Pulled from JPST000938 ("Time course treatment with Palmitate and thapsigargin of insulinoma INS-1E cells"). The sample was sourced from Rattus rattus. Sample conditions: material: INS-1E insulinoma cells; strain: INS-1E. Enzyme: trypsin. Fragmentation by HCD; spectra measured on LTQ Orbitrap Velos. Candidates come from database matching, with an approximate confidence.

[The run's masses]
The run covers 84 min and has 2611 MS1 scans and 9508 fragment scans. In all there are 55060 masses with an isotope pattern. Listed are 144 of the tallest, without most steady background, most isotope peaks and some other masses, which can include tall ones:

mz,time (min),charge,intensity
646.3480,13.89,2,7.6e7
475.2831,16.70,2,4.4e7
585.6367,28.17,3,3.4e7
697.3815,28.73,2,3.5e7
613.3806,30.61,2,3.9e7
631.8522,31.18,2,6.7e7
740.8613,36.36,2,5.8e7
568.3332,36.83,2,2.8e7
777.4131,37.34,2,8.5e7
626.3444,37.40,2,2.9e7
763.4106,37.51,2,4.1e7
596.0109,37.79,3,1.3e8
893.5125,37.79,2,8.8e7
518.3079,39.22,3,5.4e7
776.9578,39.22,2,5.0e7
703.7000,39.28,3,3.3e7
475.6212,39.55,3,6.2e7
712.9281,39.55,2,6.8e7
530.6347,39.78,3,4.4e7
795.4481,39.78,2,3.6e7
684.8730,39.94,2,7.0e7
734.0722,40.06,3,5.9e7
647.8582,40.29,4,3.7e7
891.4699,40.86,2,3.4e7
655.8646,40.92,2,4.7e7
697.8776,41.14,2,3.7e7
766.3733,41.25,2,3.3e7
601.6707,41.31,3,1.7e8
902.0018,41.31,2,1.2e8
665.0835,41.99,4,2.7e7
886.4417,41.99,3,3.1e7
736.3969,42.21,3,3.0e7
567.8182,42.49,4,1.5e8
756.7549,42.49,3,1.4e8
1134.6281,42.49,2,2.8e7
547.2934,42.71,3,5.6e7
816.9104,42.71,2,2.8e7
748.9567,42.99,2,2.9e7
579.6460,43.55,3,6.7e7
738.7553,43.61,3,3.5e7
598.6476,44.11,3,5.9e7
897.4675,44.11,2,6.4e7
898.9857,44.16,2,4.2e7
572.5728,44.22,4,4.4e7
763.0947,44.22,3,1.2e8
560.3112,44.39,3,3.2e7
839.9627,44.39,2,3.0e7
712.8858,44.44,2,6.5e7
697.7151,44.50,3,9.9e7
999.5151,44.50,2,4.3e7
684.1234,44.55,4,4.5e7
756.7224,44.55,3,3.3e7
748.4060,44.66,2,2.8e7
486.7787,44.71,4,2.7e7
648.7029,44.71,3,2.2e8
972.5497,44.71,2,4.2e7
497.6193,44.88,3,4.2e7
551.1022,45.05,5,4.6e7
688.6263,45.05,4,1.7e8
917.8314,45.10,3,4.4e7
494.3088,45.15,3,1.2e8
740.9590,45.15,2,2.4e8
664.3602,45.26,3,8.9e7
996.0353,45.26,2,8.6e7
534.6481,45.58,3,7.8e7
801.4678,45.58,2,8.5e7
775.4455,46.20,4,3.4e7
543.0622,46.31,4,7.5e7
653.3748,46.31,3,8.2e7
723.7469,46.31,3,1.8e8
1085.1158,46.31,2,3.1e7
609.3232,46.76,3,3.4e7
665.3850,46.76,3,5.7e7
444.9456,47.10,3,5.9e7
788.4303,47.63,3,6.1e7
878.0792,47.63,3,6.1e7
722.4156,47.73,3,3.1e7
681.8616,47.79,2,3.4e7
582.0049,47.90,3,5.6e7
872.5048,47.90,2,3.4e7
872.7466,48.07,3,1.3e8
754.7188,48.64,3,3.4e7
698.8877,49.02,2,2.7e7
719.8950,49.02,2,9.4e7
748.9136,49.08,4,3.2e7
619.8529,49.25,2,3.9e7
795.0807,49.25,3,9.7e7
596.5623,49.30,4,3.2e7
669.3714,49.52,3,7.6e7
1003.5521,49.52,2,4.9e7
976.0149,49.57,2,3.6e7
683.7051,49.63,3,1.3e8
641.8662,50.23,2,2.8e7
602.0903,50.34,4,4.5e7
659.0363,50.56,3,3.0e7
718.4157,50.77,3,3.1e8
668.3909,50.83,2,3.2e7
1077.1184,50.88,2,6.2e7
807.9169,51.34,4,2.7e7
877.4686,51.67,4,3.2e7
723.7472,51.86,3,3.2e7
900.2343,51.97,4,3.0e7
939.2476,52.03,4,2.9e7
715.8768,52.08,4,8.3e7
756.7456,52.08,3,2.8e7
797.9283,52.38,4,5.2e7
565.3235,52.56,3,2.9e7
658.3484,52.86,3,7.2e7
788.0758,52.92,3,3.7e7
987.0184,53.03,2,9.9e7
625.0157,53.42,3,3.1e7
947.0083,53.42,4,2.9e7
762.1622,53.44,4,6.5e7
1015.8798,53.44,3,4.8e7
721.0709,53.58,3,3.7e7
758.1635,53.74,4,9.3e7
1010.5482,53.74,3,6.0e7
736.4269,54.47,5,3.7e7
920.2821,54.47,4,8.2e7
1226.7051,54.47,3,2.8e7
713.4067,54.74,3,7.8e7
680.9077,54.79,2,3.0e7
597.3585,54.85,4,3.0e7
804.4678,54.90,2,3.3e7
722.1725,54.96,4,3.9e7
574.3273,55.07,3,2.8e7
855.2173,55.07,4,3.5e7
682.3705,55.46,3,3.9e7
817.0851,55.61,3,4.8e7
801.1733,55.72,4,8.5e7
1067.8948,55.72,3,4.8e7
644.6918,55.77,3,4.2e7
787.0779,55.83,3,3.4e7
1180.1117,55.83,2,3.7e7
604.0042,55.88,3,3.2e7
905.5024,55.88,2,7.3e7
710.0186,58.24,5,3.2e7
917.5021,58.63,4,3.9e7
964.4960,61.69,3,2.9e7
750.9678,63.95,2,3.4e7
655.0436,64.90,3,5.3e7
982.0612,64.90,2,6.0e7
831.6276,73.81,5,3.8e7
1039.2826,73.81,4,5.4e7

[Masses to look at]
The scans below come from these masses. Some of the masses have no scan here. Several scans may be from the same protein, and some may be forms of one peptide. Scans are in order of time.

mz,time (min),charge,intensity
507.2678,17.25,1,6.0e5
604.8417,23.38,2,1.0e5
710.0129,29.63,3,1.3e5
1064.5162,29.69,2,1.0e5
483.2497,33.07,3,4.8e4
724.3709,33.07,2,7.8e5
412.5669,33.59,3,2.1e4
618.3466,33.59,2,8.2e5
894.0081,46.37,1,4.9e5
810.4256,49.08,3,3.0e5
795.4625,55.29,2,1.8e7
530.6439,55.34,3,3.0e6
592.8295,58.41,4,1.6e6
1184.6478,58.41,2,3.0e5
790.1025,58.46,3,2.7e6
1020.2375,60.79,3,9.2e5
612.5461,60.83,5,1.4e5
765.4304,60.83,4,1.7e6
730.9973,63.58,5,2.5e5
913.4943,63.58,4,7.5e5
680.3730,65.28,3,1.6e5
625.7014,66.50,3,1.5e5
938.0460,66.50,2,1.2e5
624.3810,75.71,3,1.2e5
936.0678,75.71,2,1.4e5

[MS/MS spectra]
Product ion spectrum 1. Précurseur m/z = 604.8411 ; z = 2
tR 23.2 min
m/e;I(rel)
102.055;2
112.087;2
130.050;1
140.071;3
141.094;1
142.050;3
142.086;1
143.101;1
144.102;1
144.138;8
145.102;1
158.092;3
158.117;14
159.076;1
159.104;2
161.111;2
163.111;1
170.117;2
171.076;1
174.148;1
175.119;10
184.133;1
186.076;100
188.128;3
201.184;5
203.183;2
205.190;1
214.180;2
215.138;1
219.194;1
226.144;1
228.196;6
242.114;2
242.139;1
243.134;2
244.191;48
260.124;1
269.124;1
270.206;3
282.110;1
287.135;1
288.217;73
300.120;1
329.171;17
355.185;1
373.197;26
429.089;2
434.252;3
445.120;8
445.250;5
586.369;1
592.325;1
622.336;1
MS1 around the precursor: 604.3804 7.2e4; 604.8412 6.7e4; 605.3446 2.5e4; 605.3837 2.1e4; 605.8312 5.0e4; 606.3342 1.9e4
Annotation: [(102.06, "E immonium"), (112.09, "R-NH3 immonium"), (158.09, "y1-NH3"), (175.12, "y1"), (287.14, "y2-NH3"), (329.17, "y6-NH3²⁺"), (434.25, "b1"), (622.34, "b3")]
Likeliest peptide: [+304.2054]-ETSAVLER (probable)

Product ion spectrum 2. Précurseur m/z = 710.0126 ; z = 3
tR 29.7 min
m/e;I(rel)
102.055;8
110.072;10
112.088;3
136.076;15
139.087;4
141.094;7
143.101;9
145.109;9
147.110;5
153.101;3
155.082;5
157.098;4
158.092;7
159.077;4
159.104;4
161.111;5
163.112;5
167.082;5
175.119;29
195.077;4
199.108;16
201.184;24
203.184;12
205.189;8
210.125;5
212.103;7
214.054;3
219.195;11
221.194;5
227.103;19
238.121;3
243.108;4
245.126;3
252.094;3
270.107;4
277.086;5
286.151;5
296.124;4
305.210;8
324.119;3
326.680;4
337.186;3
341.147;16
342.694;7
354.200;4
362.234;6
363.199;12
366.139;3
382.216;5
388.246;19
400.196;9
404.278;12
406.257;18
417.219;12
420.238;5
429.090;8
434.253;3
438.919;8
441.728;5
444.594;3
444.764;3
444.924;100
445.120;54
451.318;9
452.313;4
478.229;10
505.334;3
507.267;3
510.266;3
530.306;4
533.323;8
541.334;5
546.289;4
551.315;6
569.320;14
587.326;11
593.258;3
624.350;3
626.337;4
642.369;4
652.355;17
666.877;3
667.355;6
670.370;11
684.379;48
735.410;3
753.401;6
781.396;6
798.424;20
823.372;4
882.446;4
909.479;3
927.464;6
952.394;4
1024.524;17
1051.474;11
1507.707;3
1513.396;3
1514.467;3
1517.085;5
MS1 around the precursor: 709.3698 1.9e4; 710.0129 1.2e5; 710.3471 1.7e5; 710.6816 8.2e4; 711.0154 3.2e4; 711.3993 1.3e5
Annotation: [(102.06, "E immonium"), (112.09, "R-NH3 immonium"), (136.08, "Y immonium"), (158.09, "y1-NH3"), (175.12, "y1"), (286.15, "y2-NH3"), (305.21, "whole tag"), (341.15, "int. PEN"), (342.69, "y6²⁺"), (400.20, "y3-NH3"), (406.26, "b1"), (417.22, "y3"), (510.27, "int. PGINQ"), (530.31, "y4"), (541.33, "a2"), (551.32, "b2-H2O"), (569.32, "b2"), (587.33, "y5"), (642.37, "a3"), (652.36, "b3-H2O"), (667.36, "y6-NH3"), (670.37, "b3"), (684.38, "y6"), (753.40, "b4-CH4SO"), (781.40, "y7-NH3"), (798.42, "y7"), (882.45, "b5-CH4SO"), (927.46, "y8"), (1024.52, "y9")]
Likeliest peptide: [+304.2054]-TYTM[+15.9949]EGTPENPGINQR (confident)

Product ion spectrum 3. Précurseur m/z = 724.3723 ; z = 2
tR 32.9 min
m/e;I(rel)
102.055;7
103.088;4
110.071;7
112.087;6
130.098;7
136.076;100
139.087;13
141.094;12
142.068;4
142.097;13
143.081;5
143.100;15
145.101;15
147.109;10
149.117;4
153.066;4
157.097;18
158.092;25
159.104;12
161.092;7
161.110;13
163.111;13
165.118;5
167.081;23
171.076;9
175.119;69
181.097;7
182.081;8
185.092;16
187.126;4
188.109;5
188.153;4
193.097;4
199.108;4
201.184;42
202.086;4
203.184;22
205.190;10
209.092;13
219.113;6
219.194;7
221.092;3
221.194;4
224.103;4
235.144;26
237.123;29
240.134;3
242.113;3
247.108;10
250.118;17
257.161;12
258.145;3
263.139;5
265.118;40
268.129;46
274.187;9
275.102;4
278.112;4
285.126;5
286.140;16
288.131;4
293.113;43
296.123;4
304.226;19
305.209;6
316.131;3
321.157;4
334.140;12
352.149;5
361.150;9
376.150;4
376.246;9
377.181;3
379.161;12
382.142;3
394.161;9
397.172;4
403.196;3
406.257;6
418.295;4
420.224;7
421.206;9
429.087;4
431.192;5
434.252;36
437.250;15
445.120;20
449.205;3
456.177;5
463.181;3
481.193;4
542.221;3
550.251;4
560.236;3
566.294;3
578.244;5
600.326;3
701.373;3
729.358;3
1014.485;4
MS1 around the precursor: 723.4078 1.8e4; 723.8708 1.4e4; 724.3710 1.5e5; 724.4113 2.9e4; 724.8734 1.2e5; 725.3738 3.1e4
Annotation: [(102.06, "E immonium"), (112.09, "R-NH3 immonium"), (136.08, "Y immonium"), (158.09, "y1-NH3"), (175.12, "y1"), (257.16, "y2-NH3"), (268.13, "int. PST-H2O"), (274.19, "y2"), (286.14, "int. PST"), (305.21, "whole tag"), (334.14, "int. STY-H2O"), (352.15, "int. STY"), (376.15, "int. TYE-H2O"), (394.16, "int. TYE"), (406.26, "a1"), (420.22, "y3-NH3"), (434.25, "b1"), (437.25, "y3"), (449.21, "int. PSTY"), (456.18, "int. YEY"), (481.19, "int. STYE"), (566.29, "y4"), (578.24, "int. PSTYE"), (600.33, "b3-H2O"), (701.37, "b4-H2O"), (729.36, "y5"), (1014.49, "y8")]
Likeliest peptide: [+304.2054]-EPSTYEYVR (confident)

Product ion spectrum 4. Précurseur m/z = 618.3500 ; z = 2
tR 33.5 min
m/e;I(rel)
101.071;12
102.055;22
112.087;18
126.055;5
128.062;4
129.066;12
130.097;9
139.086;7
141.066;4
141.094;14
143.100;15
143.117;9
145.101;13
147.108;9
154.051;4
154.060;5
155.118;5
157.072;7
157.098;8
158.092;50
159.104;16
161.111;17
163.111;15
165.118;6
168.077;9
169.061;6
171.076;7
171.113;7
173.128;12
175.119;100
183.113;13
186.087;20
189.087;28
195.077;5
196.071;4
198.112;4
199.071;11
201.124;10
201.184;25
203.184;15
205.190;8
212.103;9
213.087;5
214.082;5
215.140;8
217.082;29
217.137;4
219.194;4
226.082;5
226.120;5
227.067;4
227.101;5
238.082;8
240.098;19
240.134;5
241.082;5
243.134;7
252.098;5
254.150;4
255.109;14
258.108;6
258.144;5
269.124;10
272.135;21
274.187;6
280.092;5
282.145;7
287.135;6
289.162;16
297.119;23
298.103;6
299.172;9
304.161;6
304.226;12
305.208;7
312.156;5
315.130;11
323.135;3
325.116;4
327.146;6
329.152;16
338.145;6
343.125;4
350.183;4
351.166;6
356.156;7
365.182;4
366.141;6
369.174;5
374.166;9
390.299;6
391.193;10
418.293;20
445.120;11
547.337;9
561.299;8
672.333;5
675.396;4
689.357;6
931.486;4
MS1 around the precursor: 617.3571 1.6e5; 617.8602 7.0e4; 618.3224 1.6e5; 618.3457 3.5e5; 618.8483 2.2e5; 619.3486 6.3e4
Annotation: [(101.07, "Q immonium"), (102.06, "E immonium"), (112.09, "R-NH3 immonium"), (158.09, "y1-NH3"), (175.12, "y1"), (240.13, "int. GLS-H2O"), (258.14, "int. GLS"), (287.14, "y2-NH3"), (297.12, "int. EQG-H2O"), (299.17, "int. QGL"), (304.16, "y2"), (305.21, "whole tag"), (315.13, "int. EQG"), (374.17, "y3-NH3"), (390.30, "a1"), (391.19, "y3"), (418.29, "b1"), (547.34, "b2"), (561.30, "y5"), (672.33, "y6-NH3"), (675.40, "b3"), (689.36, "y6")]
Likeliest peptide: [+304.2054]-LEQGLSER (confident)

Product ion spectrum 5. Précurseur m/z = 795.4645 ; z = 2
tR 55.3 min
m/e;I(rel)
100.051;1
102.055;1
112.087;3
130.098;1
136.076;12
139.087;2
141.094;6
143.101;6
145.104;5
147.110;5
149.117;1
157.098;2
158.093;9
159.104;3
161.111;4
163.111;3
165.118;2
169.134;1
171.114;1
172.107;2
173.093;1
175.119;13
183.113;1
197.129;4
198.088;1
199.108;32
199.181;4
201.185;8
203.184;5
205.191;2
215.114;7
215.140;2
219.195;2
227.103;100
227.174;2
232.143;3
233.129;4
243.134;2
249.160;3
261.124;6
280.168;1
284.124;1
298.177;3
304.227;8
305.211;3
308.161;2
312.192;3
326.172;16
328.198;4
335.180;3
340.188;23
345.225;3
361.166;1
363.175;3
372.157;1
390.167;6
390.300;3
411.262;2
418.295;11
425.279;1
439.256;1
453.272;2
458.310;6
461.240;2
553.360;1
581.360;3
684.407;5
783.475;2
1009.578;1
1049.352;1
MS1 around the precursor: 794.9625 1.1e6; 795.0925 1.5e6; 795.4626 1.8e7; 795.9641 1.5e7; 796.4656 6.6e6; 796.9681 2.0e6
Annotation: [(102.06, "E immonium"), (112.09, "R-NH3 immonium"), (136.08, "Y immonium"), (158.09, "y1-NH3"), (175.12, "y1"), (215.11, "y2-NH3"), (232.14, "y2"), (305.21, "whole tag"), (308.16, "int. PEV-H2O"), (326.17, "int. PEV"), (328.20, "y3-NH3"), (340.19, "int. PEI"), (345.23, "y3"), (372.16, "int. YPE-H2O"), (390.17, "int. YPE"), (390.30, "a1"), (418.30, "b1"), (439.26, "int. VPEI"), (453.27, "int. PEIL"), (458.31, "y4"), (553.36, "a2"), (581.36, "b2"), (684.41, "y6"), (783.48, "y7"), (1009.58, "y9")]
Likeliest peptide: [+304.2054]-LYPEVPEILGR (confident)

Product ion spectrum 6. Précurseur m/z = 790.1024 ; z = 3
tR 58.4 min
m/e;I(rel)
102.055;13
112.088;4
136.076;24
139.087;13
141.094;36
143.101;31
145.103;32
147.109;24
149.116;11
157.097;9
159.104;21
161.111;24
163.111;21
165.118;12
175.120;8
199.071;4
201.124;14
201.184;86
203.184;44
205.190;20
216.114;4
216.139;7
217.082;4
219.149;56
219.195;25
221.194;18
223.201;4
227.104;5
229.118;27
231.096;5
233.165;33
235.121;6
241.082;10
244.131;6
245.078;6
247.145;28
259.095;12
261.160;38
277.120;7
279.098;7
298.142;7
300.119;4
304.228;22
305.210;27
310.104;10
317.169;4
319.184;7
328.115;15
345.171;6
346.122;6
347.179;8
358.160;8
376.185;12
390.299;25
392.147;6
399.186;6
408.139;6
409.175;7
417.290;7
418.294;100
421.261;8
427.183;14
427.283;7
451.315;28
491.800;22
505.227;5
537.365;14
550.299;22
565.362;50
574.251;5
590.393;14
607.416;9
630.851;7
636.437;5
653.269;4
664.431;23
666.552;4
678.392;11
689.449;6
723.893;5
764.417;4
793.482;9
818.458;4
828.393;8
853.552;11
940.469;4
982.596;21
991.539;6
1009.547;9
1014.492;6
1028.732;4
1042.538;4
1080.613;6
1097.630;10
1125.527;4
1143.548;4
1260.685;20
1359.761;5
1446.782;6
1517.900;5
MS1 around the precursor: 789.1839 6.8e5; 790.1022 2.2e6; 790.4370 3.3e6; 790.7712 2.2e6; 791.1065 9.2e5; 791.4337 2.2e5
Annotation: [(102.06, "E immonium"), (112.09, "R-NH3 immonium"), (136.08, "Y immonium"), (305.21, "whole tag"), (328.12, "int. EES-H2O"), (346.12, "int. EES"), (358.16, "int. VEE"), (376.19, "int. FVE"), (390.30, "a1"), (392.15, "int. DEF"), (408.14, "int. YDE"), (418.29, "b1"), (427.28, "y4²⁺"), (451.32, "y1"), (491.80, "y5²⁺"), (505.23, "int. FVEE"), (537.37, "a2"), (565.36, "b2"), (590.39, "y2-NH3"), (607.42, "y2"), (630.85, "y7²⁺"), (636.44, "a3"), (664.43, "b3"), (689.45, "y3-NH3"), (723.89, "y9²⁺"), (793.48, "b4"), (853.55, "y4"), (982.60, "y5"), (991.54, "b6-H2O"), (1009.55, "b6"), (1097.63, "y6"), (1260.69, "y7"), (1359.76, "y8"), (1446.78, "y9")]
Likeliest peptide: [+304.2054]-IFVEESVYDEFVRK[+304.2054] (confident)

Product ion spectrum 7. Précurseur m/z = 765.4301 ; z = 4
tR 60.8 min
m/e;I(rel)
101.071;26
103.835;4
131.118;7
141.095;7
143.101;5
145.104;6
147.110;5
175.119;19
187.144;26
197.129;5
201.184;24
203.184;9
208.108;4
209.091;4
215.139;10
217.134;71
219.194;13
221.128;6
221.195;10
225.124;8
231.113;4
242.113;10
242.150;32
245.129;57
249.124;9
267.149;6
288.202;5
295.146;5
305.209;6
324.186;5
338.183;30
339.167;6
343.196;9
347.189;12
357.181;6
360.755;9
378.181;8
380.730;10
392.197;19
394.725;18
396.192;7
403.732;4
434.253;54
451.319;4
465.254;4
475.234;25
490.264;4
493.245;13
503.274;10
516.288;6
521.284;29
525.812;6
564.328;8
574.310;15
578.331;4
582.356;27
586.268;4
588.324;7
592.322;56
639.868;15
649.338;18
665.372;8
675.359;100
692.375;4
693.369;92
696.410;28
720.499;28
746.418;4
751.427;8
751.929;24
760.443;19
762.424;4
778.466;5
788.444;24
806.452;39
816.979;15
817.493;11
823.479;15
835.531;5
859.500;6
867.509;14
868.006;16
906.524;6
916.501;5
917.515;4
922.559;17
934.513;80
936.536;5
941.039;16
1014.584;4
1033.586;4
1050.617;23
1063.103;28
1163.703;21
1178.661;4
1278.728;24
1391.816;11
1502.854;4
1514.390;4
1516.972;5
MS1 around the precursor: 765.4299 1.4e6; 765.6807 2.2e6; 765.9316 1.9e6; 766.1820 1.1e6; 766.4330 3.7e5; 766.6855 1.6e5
Annotation: [(101.07, "Q immonium"), (175.12, "y1"), (187.14, "int. TL-CO"), (197.13, "int. TL-H2O"), (215.14, "int. TL"), (217.13, "int. PF-CO"), (221.13, "int. FT-CO"), (231.11, "int. FT-H2O"), (242.15, "int. LQ"), (245.13, "int. PF"), (249.12, "int. FT"), (267.15, "int. FF-CO"), (288.20, "y2"), (295.15, "int. FF"), (305.21, "whole tag"), (343.20, "int. TLQ"), (357.18, "int. QLD"), (360.76, "y3²⁺"), (378.18, "int. FFT-H2O"), (392.20, "int. PFF"), (396.19, "int. FFT"), (434.25, "b1"), (490.26, "int. FTLQ"), (493.25, "int. PFFT"), (503.27, "b2-H2O"), (521.28, "b2"), (525.81, "y6²⁺"), (564.33, "a3"), (574.31, "b3-H2O"), (582.36, "y7²⁺"), (592.32, "b3"), (639.87, "y8²⁺"), (665.37, "a4"), (675.36, "b4-H2O"), (693.37, "b4"), (696.41, "y9²⁺"), (720.50, "y3"), (751.43, "y10-H2O²⁺"), (751.93, "y10-NH3²⁺"), (760.44, "y10²⁺"), (778.47, "a5"), (788.44, "b5-H2O"), (806.45, "b5"), (816.98, "y11²⁺"), (817.49, "y11²⁺ 13C"), (835.53, "y4"), (867.51, "y12²⁺"), (868.01, "y12²⁺ 13C"), (906.52, "a6"), (916.50, "b6-H2O"), (917.52, "b6-H2O 13C"), (922.56, "y5"), (934.51, "b6"), (941.04, "y13²⁺"), (1014.58, "y14²⁺"), (1033.59, "y6-NH3"), (1050.62, "y6"), (1063.10, "y15²⁺"), (1163.70, "y7"), (1278.73, "y8"), (1391.82, "y9"), (1502.85, "y10-NH3")]
Likeliest peptide: [+304.2054]-ESATLQPFFTLQLDIQSDK[+304.2054]IR (confident)

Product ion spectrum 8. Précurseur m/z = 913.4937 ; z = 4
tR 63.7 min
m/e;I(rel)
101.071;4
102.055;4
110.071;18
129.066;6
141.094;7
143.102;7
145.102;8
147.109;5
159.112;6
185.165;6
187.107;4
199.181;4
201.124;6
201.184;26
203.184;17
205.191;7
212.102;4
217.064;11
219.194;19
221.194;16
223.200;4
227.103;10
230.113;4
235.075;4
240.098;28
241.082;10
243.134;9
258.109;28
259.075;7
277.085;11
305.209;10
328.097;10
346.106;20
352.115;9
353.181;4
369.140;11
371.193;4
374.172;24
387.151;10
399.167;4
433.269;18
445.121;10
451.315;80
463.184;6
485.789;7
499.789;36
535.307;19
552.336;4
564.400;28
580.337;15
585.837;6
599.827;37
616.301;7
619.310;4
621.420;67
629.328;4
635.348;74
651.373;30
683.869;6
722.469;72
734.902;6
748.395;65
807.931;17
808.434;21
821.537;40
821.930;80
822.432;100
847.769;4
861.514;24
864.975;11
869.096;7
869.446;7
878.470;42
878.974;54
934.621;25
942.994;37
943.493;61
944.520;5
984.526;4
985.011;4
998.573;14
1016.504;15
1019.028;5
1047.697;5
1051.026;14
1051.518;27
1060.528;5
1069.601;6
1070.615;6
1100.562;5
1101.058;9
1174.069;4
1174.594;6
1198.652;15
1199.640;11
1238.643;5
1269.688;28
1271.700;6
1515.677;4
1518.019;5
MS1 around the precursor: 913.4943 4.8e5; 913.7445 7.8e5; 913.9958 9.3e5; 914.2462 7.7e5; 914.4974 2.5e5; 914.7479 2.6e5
Annotation: [(101.07, "Q immonium"), (102.06, "E immonium"), (110.07, "H immonium"), (159.11, "int. SV-CO"), (187.11, "int. SV"), (201.12, "int. VT"), (217.06, "int. M[+15.9949]S-H2O"), (227.10, "int. PE"), (230.11, "int. EQ-CO"), (235.08, "int. M[+15.9949]S"), (240.10, "int. EQ-H2O"), (243.13, "int. IE"), (258.11, "int. EQ"), (259.08, "int. EM[+15.9949]-H2O"), (277.09, "int. EM[+15.9949]"), (305.21, "whole tag"), (353.18, "int. QEI-H2O"), (369.14, "int. EQE-H2O"), (371.19, "int. QEI"), (374.17, "int. PEF"), (387.15, "int. EQE"), (433.27, "b1"), (451.32, "y1"), (463.18, "int. EM[+15.9949]SV"), (499.79, "b6²⁺"), (535.31, "b7²⁺"), (552.34, "a2"), (564.40, "y2"), (580.34, "b2"), (599.83, "b8²⁺"), (616.30, "int. PEFIE"), (619.31, "int. PIHAEA"), (621.42, "y3"), (635.35, "b9²⁺"), (651.37, "b3"), (683.87, "b10²⁺"), (722.47, "y4"), (748.40, "b11²⁺"), (821.54, "y5"), (821.93, "b12²⁺"), (822.43, "b12²⁺ 13C"), (861.51, "b5"), (878.47, "b13²⁺"), (878.97, "b13²⁺ 13C"), (934.62, "y6"), (942.99, "b14²⁺"), (943.49, "b14²⁺ 13C"), (998.57, "b6"), (1016.50, "b15²⁺"), (1047.70, "y7"), (1051.03, "b16-H2O²⁺"), (1051.52, "b16-NH3²⁺"), (1069.60, "b7"), (1070.62, "b7 13C"), (1100.56, "b17-H2O²⁺"), (1101.06, "b17-NH3²⁺"), (1174.07, "b18²⁺"), (1198.65, "b8"), (1199.64, "b8 13C"), (1269.69, "b9")]
Likeliest peptide: [+304.2054]-QFAPIHAEAPEFIEM[+15.9949]SVEQEILVTGIK[+304.2054] (confident)

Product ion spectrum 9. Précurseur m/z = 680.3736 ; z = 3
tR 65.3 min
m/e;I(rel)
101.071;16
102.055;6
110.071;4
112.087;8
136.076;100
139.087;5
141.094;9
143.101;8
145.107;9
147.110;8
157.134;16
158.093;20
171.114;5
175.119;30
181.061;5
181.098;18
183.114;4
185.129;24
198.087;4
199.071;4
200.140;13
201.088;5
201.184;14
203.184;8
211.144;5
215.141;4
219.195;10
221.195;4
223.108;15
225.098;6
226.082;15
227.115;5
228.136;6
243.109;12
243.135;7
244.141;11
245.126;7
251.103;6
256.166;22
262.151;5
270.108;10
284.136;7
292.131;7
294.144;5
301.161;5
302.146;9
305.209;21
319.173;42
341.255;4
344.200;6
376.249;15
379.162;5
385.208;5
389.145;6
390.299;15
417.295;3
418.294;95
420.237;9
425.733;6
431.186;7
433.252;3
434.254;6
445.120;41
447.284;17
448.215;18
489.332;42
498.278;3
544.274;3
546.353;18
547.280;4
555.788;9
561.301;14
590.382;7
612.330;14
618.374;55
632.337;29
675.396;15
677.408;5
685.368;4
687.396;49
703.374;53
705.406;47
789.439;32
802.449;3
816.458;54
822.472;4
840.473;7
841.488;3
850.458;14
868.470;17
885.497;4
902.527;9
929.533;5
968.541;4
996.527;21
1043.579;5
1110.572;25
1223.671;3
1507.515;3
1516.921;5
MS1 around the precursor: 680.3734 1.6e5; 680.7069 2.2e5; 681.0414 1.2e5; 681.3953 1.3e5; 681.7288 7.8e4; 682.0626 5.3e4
Annotation: [(101.07, "Q immonium"), (102.06, "E immonium"), (112.09, "R-NH3 immonium"), (136.08, "Y immonium"), (157.13, "int. LA-CO"), (158.09, "y1-NH3"), (175.12, "y1"), (185.13, "int. LA"), (200.14, "int. NI-CO"), (201.09, "int. AE"), (215.14, "int. IE-CO"), (223.11, "int. SY-CO"), (228.14, "int. NI"), (243.11, "int. QN"), (243.14, "int. IE"), (244.14, "y2-H2O"), (245.13, "y2-NH3"), (251.10, "int. SY"), (256.17, "int. LAA"), (262.15, "y2"), (292.13, "int. YQ"), (301.16, "y3-H2O"), (302.15, "y3-NH3"), (305.21, "whole tag"), (319.17, "y3"), (379.16, "int. SYQ"), (385.21, "int. AAIE"), (390.30, "a1"), (418.29, "b1"), (431.19, "y4-NH3"), (448.22, "y4"), (489.33, "b2"), (544.27, "y5-NH3"), (561.30, "y5"), (590.38, "a3"), (618.37, "b3"), (632.34, "y6"), (677.41, "a4"), (685.37, "y7-H2O"), (687.40, "b4-H2O"), (703.37, "y7"), (705.41, "b4"), (816.46, "y8"), (840.47, "a5"), (841.49, "a5 13C"), (850.46, "b5-H2O"), (868.47, "b5"), (929.53, "y9"), (968.54, "a6"), (996.53, "b6"), (1043.58, "y10"), (1110.57, "b7"), (1223.67, "b8")]
Likeliest peptide: [+304.2054]-IAESYQNILAAIEGSR (confident)

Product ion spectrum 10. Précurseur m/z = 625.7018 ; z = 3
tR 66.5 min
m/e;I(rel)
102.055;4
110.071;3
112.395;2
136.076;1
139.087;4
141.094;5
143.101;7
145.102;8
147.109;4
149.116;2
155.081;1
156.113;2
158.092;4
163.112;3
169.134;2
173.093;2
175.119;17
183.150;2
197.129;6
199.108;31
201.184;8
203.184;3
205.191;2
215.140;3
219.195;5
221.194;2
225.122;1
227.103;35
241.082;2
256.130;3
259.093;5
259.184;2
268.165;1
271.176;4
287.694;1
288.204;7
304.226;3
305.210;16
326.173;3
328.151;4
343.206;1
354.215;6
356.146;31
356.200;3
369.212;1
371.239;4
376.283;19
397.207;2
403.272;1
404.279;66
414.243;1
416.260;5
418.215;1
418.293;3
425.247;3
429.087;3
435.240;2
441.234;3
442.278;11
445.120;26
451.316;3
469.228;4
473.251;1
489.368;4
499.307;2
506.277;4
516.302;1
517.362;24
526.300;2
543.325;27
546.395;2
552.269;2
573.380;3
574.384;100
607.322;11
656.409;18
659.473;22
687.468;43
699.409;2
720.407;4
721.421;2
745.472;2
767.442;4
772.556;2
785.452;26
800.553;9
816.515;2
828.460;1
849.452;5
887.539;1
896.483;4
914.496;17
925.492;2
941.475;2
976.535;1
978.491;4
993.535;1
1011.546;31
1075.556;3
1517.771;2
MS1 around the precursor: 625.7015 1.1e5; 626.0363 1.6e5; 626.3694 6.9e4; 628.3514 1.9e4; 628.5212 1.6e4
Annotation: [(102.06, "E immonium"), (155.08, "int. TA-H2O"), (158.09, "y1-NH3"), (173.09, "int. TA"), (175.12, "y1"), (197.13, "int. IT-H2O"), (199.11, "int. PE-CO"), (215.14, "int. IT"), (227.10, "int. PE"), (241.08, "int. EE-H2O"), (259.09, "int. EE"), (271.18, "y2-NH3"), (288.20, "y2"), (305.21, "whole tag"), (356.15, "int. PEE"), (371.24, "y3-CH4SO"), (376.28, "a1"), (404.28, "b1"), (418.22, "y3-NH3"), (435.24, "y3"), (442.28, "y4-CH4SO"), (469.23, "int. LPEE"), (489.37, "a2"), (506.28, "y4"), (517.36, "b2"), (543.33, "y5-CH4SO"), (546.40, "a3"), (574.38, "b3"), (607.32, "y5"), (656.41, "y6-CH4SO"), (659.47, "a4"), (687.47, "b4"), (720.41, "y6"), (721.42, "y6 13C"), (772.56, "a5"), (785.45, "y7-CH4SO"), (800.55, "b5"), (849.45, "y7"), (914.50, "y8-CH4SO"), (978.49, "y8"), (1011.55, "y9-CH4SO"), (1075.56, "y9")]
Likeliest peptide: [+304.2054]-VLGLLPEEITAM[+15.9949]LR (confident)

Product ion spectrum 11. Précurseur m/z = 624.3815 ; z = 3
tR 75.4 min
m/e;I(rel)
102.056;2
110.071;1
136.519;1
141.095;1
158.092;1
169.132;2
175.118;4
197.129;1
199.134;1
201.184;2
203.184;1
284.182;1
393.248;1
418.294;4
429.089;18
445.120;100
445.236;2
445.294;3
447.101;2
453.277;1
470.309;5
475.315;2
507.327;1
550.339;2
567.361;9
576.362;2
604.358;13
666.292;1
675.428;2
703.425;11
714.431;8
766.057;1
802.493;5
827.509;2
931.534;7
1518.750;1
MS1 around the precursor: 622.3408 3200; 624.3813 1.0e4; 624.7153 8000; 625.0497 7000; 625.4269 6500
Annotation: [(102.06, "E immonium"), (158.09, "y1-NH3"), (175.12, "y1"), (284.18, "y5²⁺"), (393.25, "int. PPVV"), (418.29, "b1"), (453.28, "y4-NH3"), (470.31, "y4"), (475.32, "b2"), (567.36, "y5"), (576.36, "a3"), (604.36, "b3"), (675.43, "a4"), (703.43, "b4"), (714.43, "y6"), (802.49, "b5"), (827.51, "y7"), (931.53, "b6")]
Likeliest peptide: [+304.2054]-LGEVVELLFPPVVR (confident)

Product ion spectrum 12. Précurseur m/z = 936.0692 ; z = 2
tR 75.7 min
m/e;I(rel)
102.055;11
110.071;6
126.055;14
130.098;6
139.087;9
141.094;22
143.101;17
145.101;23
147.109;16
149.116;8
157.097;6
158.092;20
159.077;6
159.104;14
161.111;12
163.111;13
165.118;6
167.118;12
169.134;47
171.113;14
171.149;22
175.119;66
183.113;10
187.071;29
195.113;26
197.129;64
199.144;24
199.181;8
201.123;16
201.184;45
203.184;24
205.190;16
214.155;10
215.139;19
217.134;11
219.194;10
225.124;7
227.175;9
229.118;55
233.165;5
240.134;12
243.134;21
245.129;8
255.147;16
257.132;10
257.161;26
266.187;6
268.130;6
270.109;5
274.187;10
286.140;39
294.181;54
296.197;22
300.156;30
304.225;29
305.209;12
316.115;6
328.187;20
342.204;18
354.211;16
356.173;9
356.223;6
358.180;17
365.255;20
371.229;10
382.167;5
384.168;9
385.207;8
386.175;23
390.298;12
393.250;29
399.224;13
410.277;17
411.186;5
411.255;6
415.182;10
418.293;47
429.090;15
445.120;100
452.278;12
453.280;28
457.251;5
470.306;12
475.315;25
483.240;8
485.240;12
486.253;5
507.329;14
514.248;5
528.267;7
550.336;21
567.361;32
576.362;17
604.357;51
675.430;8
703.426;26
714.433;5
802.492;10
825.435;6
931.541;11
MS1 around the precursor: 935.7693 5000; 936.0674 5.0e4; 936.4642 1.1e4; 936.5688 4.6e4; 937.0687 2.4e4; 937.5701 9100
The same neutral mass as scan 11, in a different charge state and at about the same time. Shared peaks include that scan's b3, b4, b5, b6, y1, y4, y5 and y6.
Annotation: [(102.06, "E immonium"), (158.09, "y1-NH3"), (175.12, "y1"), (257.16, "y2-NH3"), (268.13, "int. GEV-H2O"), (274.19, "y2"), (286.14, "int. GEV"), (294.18, "int. PPV"), (296.20, "int. PVV"), (305.21, "whole tag"), (328.19, "int. EVV"), (342.20, "int. VEL"), (356.22, "y3-NH3"), (385.21, "int. GEVV"), (390.30, "a1"), (393.25, "int. PPVV"), (418.29, "b1"), (453.28, "y4-NH3"), (470.31, "y4"), (475.32, "b2"), (550.34, "y5-NH3"), (567.36, "y5"), (576.36, "a3"), (604.36, "b3"), (675.43, "a4"), (703.43, "b4"), (714.43, "y6"), (802.49, "b5"), (931.54, "b6")]
Likeliest peptide: [+304.2054]-LGEVVELLFPPVVR (confident)

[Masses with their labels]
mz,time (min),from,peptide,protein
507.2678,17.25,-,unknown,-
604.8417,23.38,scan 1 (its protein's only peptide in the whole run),[+304.2054]-ETSAVLER,Phactr2 (rests on one peptide)
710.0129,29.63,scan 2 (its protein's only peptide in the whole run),[+304.2054]-TYTM[+15.9949]EGTPENPGINQR,Kifc3 (rests on one peptide)
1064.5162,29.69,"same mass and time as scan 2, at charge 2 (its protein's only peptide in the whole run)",[+304.2054]-TYTM[+15.9949]EGTPENPGINQR,Kifc3 (rests on one peptide)
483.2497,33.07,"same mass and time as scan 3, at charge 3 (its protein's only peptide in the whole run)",[+304.2054]-EPSTYEYVR,Clock (rests on one peptide)
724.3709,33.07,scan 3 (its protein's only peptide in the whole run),[+304.2054]-EPSTYEYVR,Clock (rests on one peptide)
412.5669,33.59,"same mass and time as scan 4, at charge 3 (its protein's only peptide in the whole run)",[+304.2054]-LEQGLSER,Lrsam1 (rests on one peptide)
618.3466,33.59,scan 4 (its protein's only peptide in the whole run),[+304.2054]-LEQGLSER,Lrsam1 (rests on one peptide)
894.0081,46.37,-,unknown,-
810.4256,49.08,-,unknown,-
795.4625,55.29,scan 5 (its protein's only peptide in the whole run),[+304.2054]-LYPEVPEILGR,Mdp1 (rests on one peptide)
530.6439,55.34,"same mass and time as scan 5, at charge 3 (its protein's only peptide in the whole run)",[+304.2054]-LYPEVPEILGR,Mdp1 (rests on one peptide)
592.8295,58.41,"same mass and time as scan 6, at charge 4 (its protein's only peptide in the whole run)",[+304.2054]-IFVEESVYDEFVRK[+304.2054],Aldh1a1 (rests on one peptide)
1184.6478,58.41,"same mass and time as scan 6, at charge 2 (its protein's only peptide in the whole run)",[+304.2054]-IFVEESVYDEFVRK[+304.2054],Aldh1a1 (rests on one peptide)
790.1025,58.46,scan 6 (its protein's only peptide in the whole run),[+304.2054]-IFVEESVYDEFVRK[+304.2054],Aldh1a1 (rests on one peptide)
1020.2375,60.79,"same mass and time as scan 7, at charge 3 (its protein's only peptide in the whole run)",[+304.2054]-ESATLQPFFTLQLDIQSDK[+304.2054]IR,Usp10 (rests on one peptide)
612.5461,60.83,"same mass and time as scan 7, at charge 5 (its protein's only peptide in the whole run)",[+304.2054]-ESATLQPFFTLQLDIQSDK[+304.2054]IR,Usp10 (rests on one peptide)
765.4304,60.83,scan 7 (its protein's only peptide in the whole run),[+304.2054]-ESATLQPFFTLQLDIQSDK[+304.2054]IR,Usp10 (rests on one peptide)
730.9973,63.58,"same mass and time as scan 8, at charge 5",[+304.2054]-QFAPIHAEAPEFIEM[+15.9949]SVEQEILVTGIK[+304.2054],Atp5f1b
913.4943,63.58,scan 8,[+304.2054]-QFAPIHAEAPEFIEM[+15.9949]SVEQEILVTGIK[+304.2054],Atp5f1b
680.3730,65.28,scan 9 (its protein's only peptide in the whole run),[+304.2054]-IAESYQNILAAIEGSR,Ext1 (rests on one peptide)
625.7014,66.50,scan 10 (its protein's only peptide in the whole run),[+304.2054]-VLGLLPEEITAM[+15.9949]LR,Myh14 (rests on one peptide)
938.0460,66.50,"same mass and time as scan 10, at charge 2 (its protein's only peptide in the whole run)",[+304.2054]-VLGLLPEEITAM[+15.9949]LR,Myh14 (rests on one peptide)
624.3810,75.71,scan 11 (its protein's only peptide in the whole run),[+304.2054]-LGEVVELLFPPVVR,Lpin3 (rests on one peptide)
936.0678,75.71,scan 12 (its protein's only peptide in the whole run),[+304.2054]-LGEVVELLFPPVVR,Lpin3 (rests on one peptide)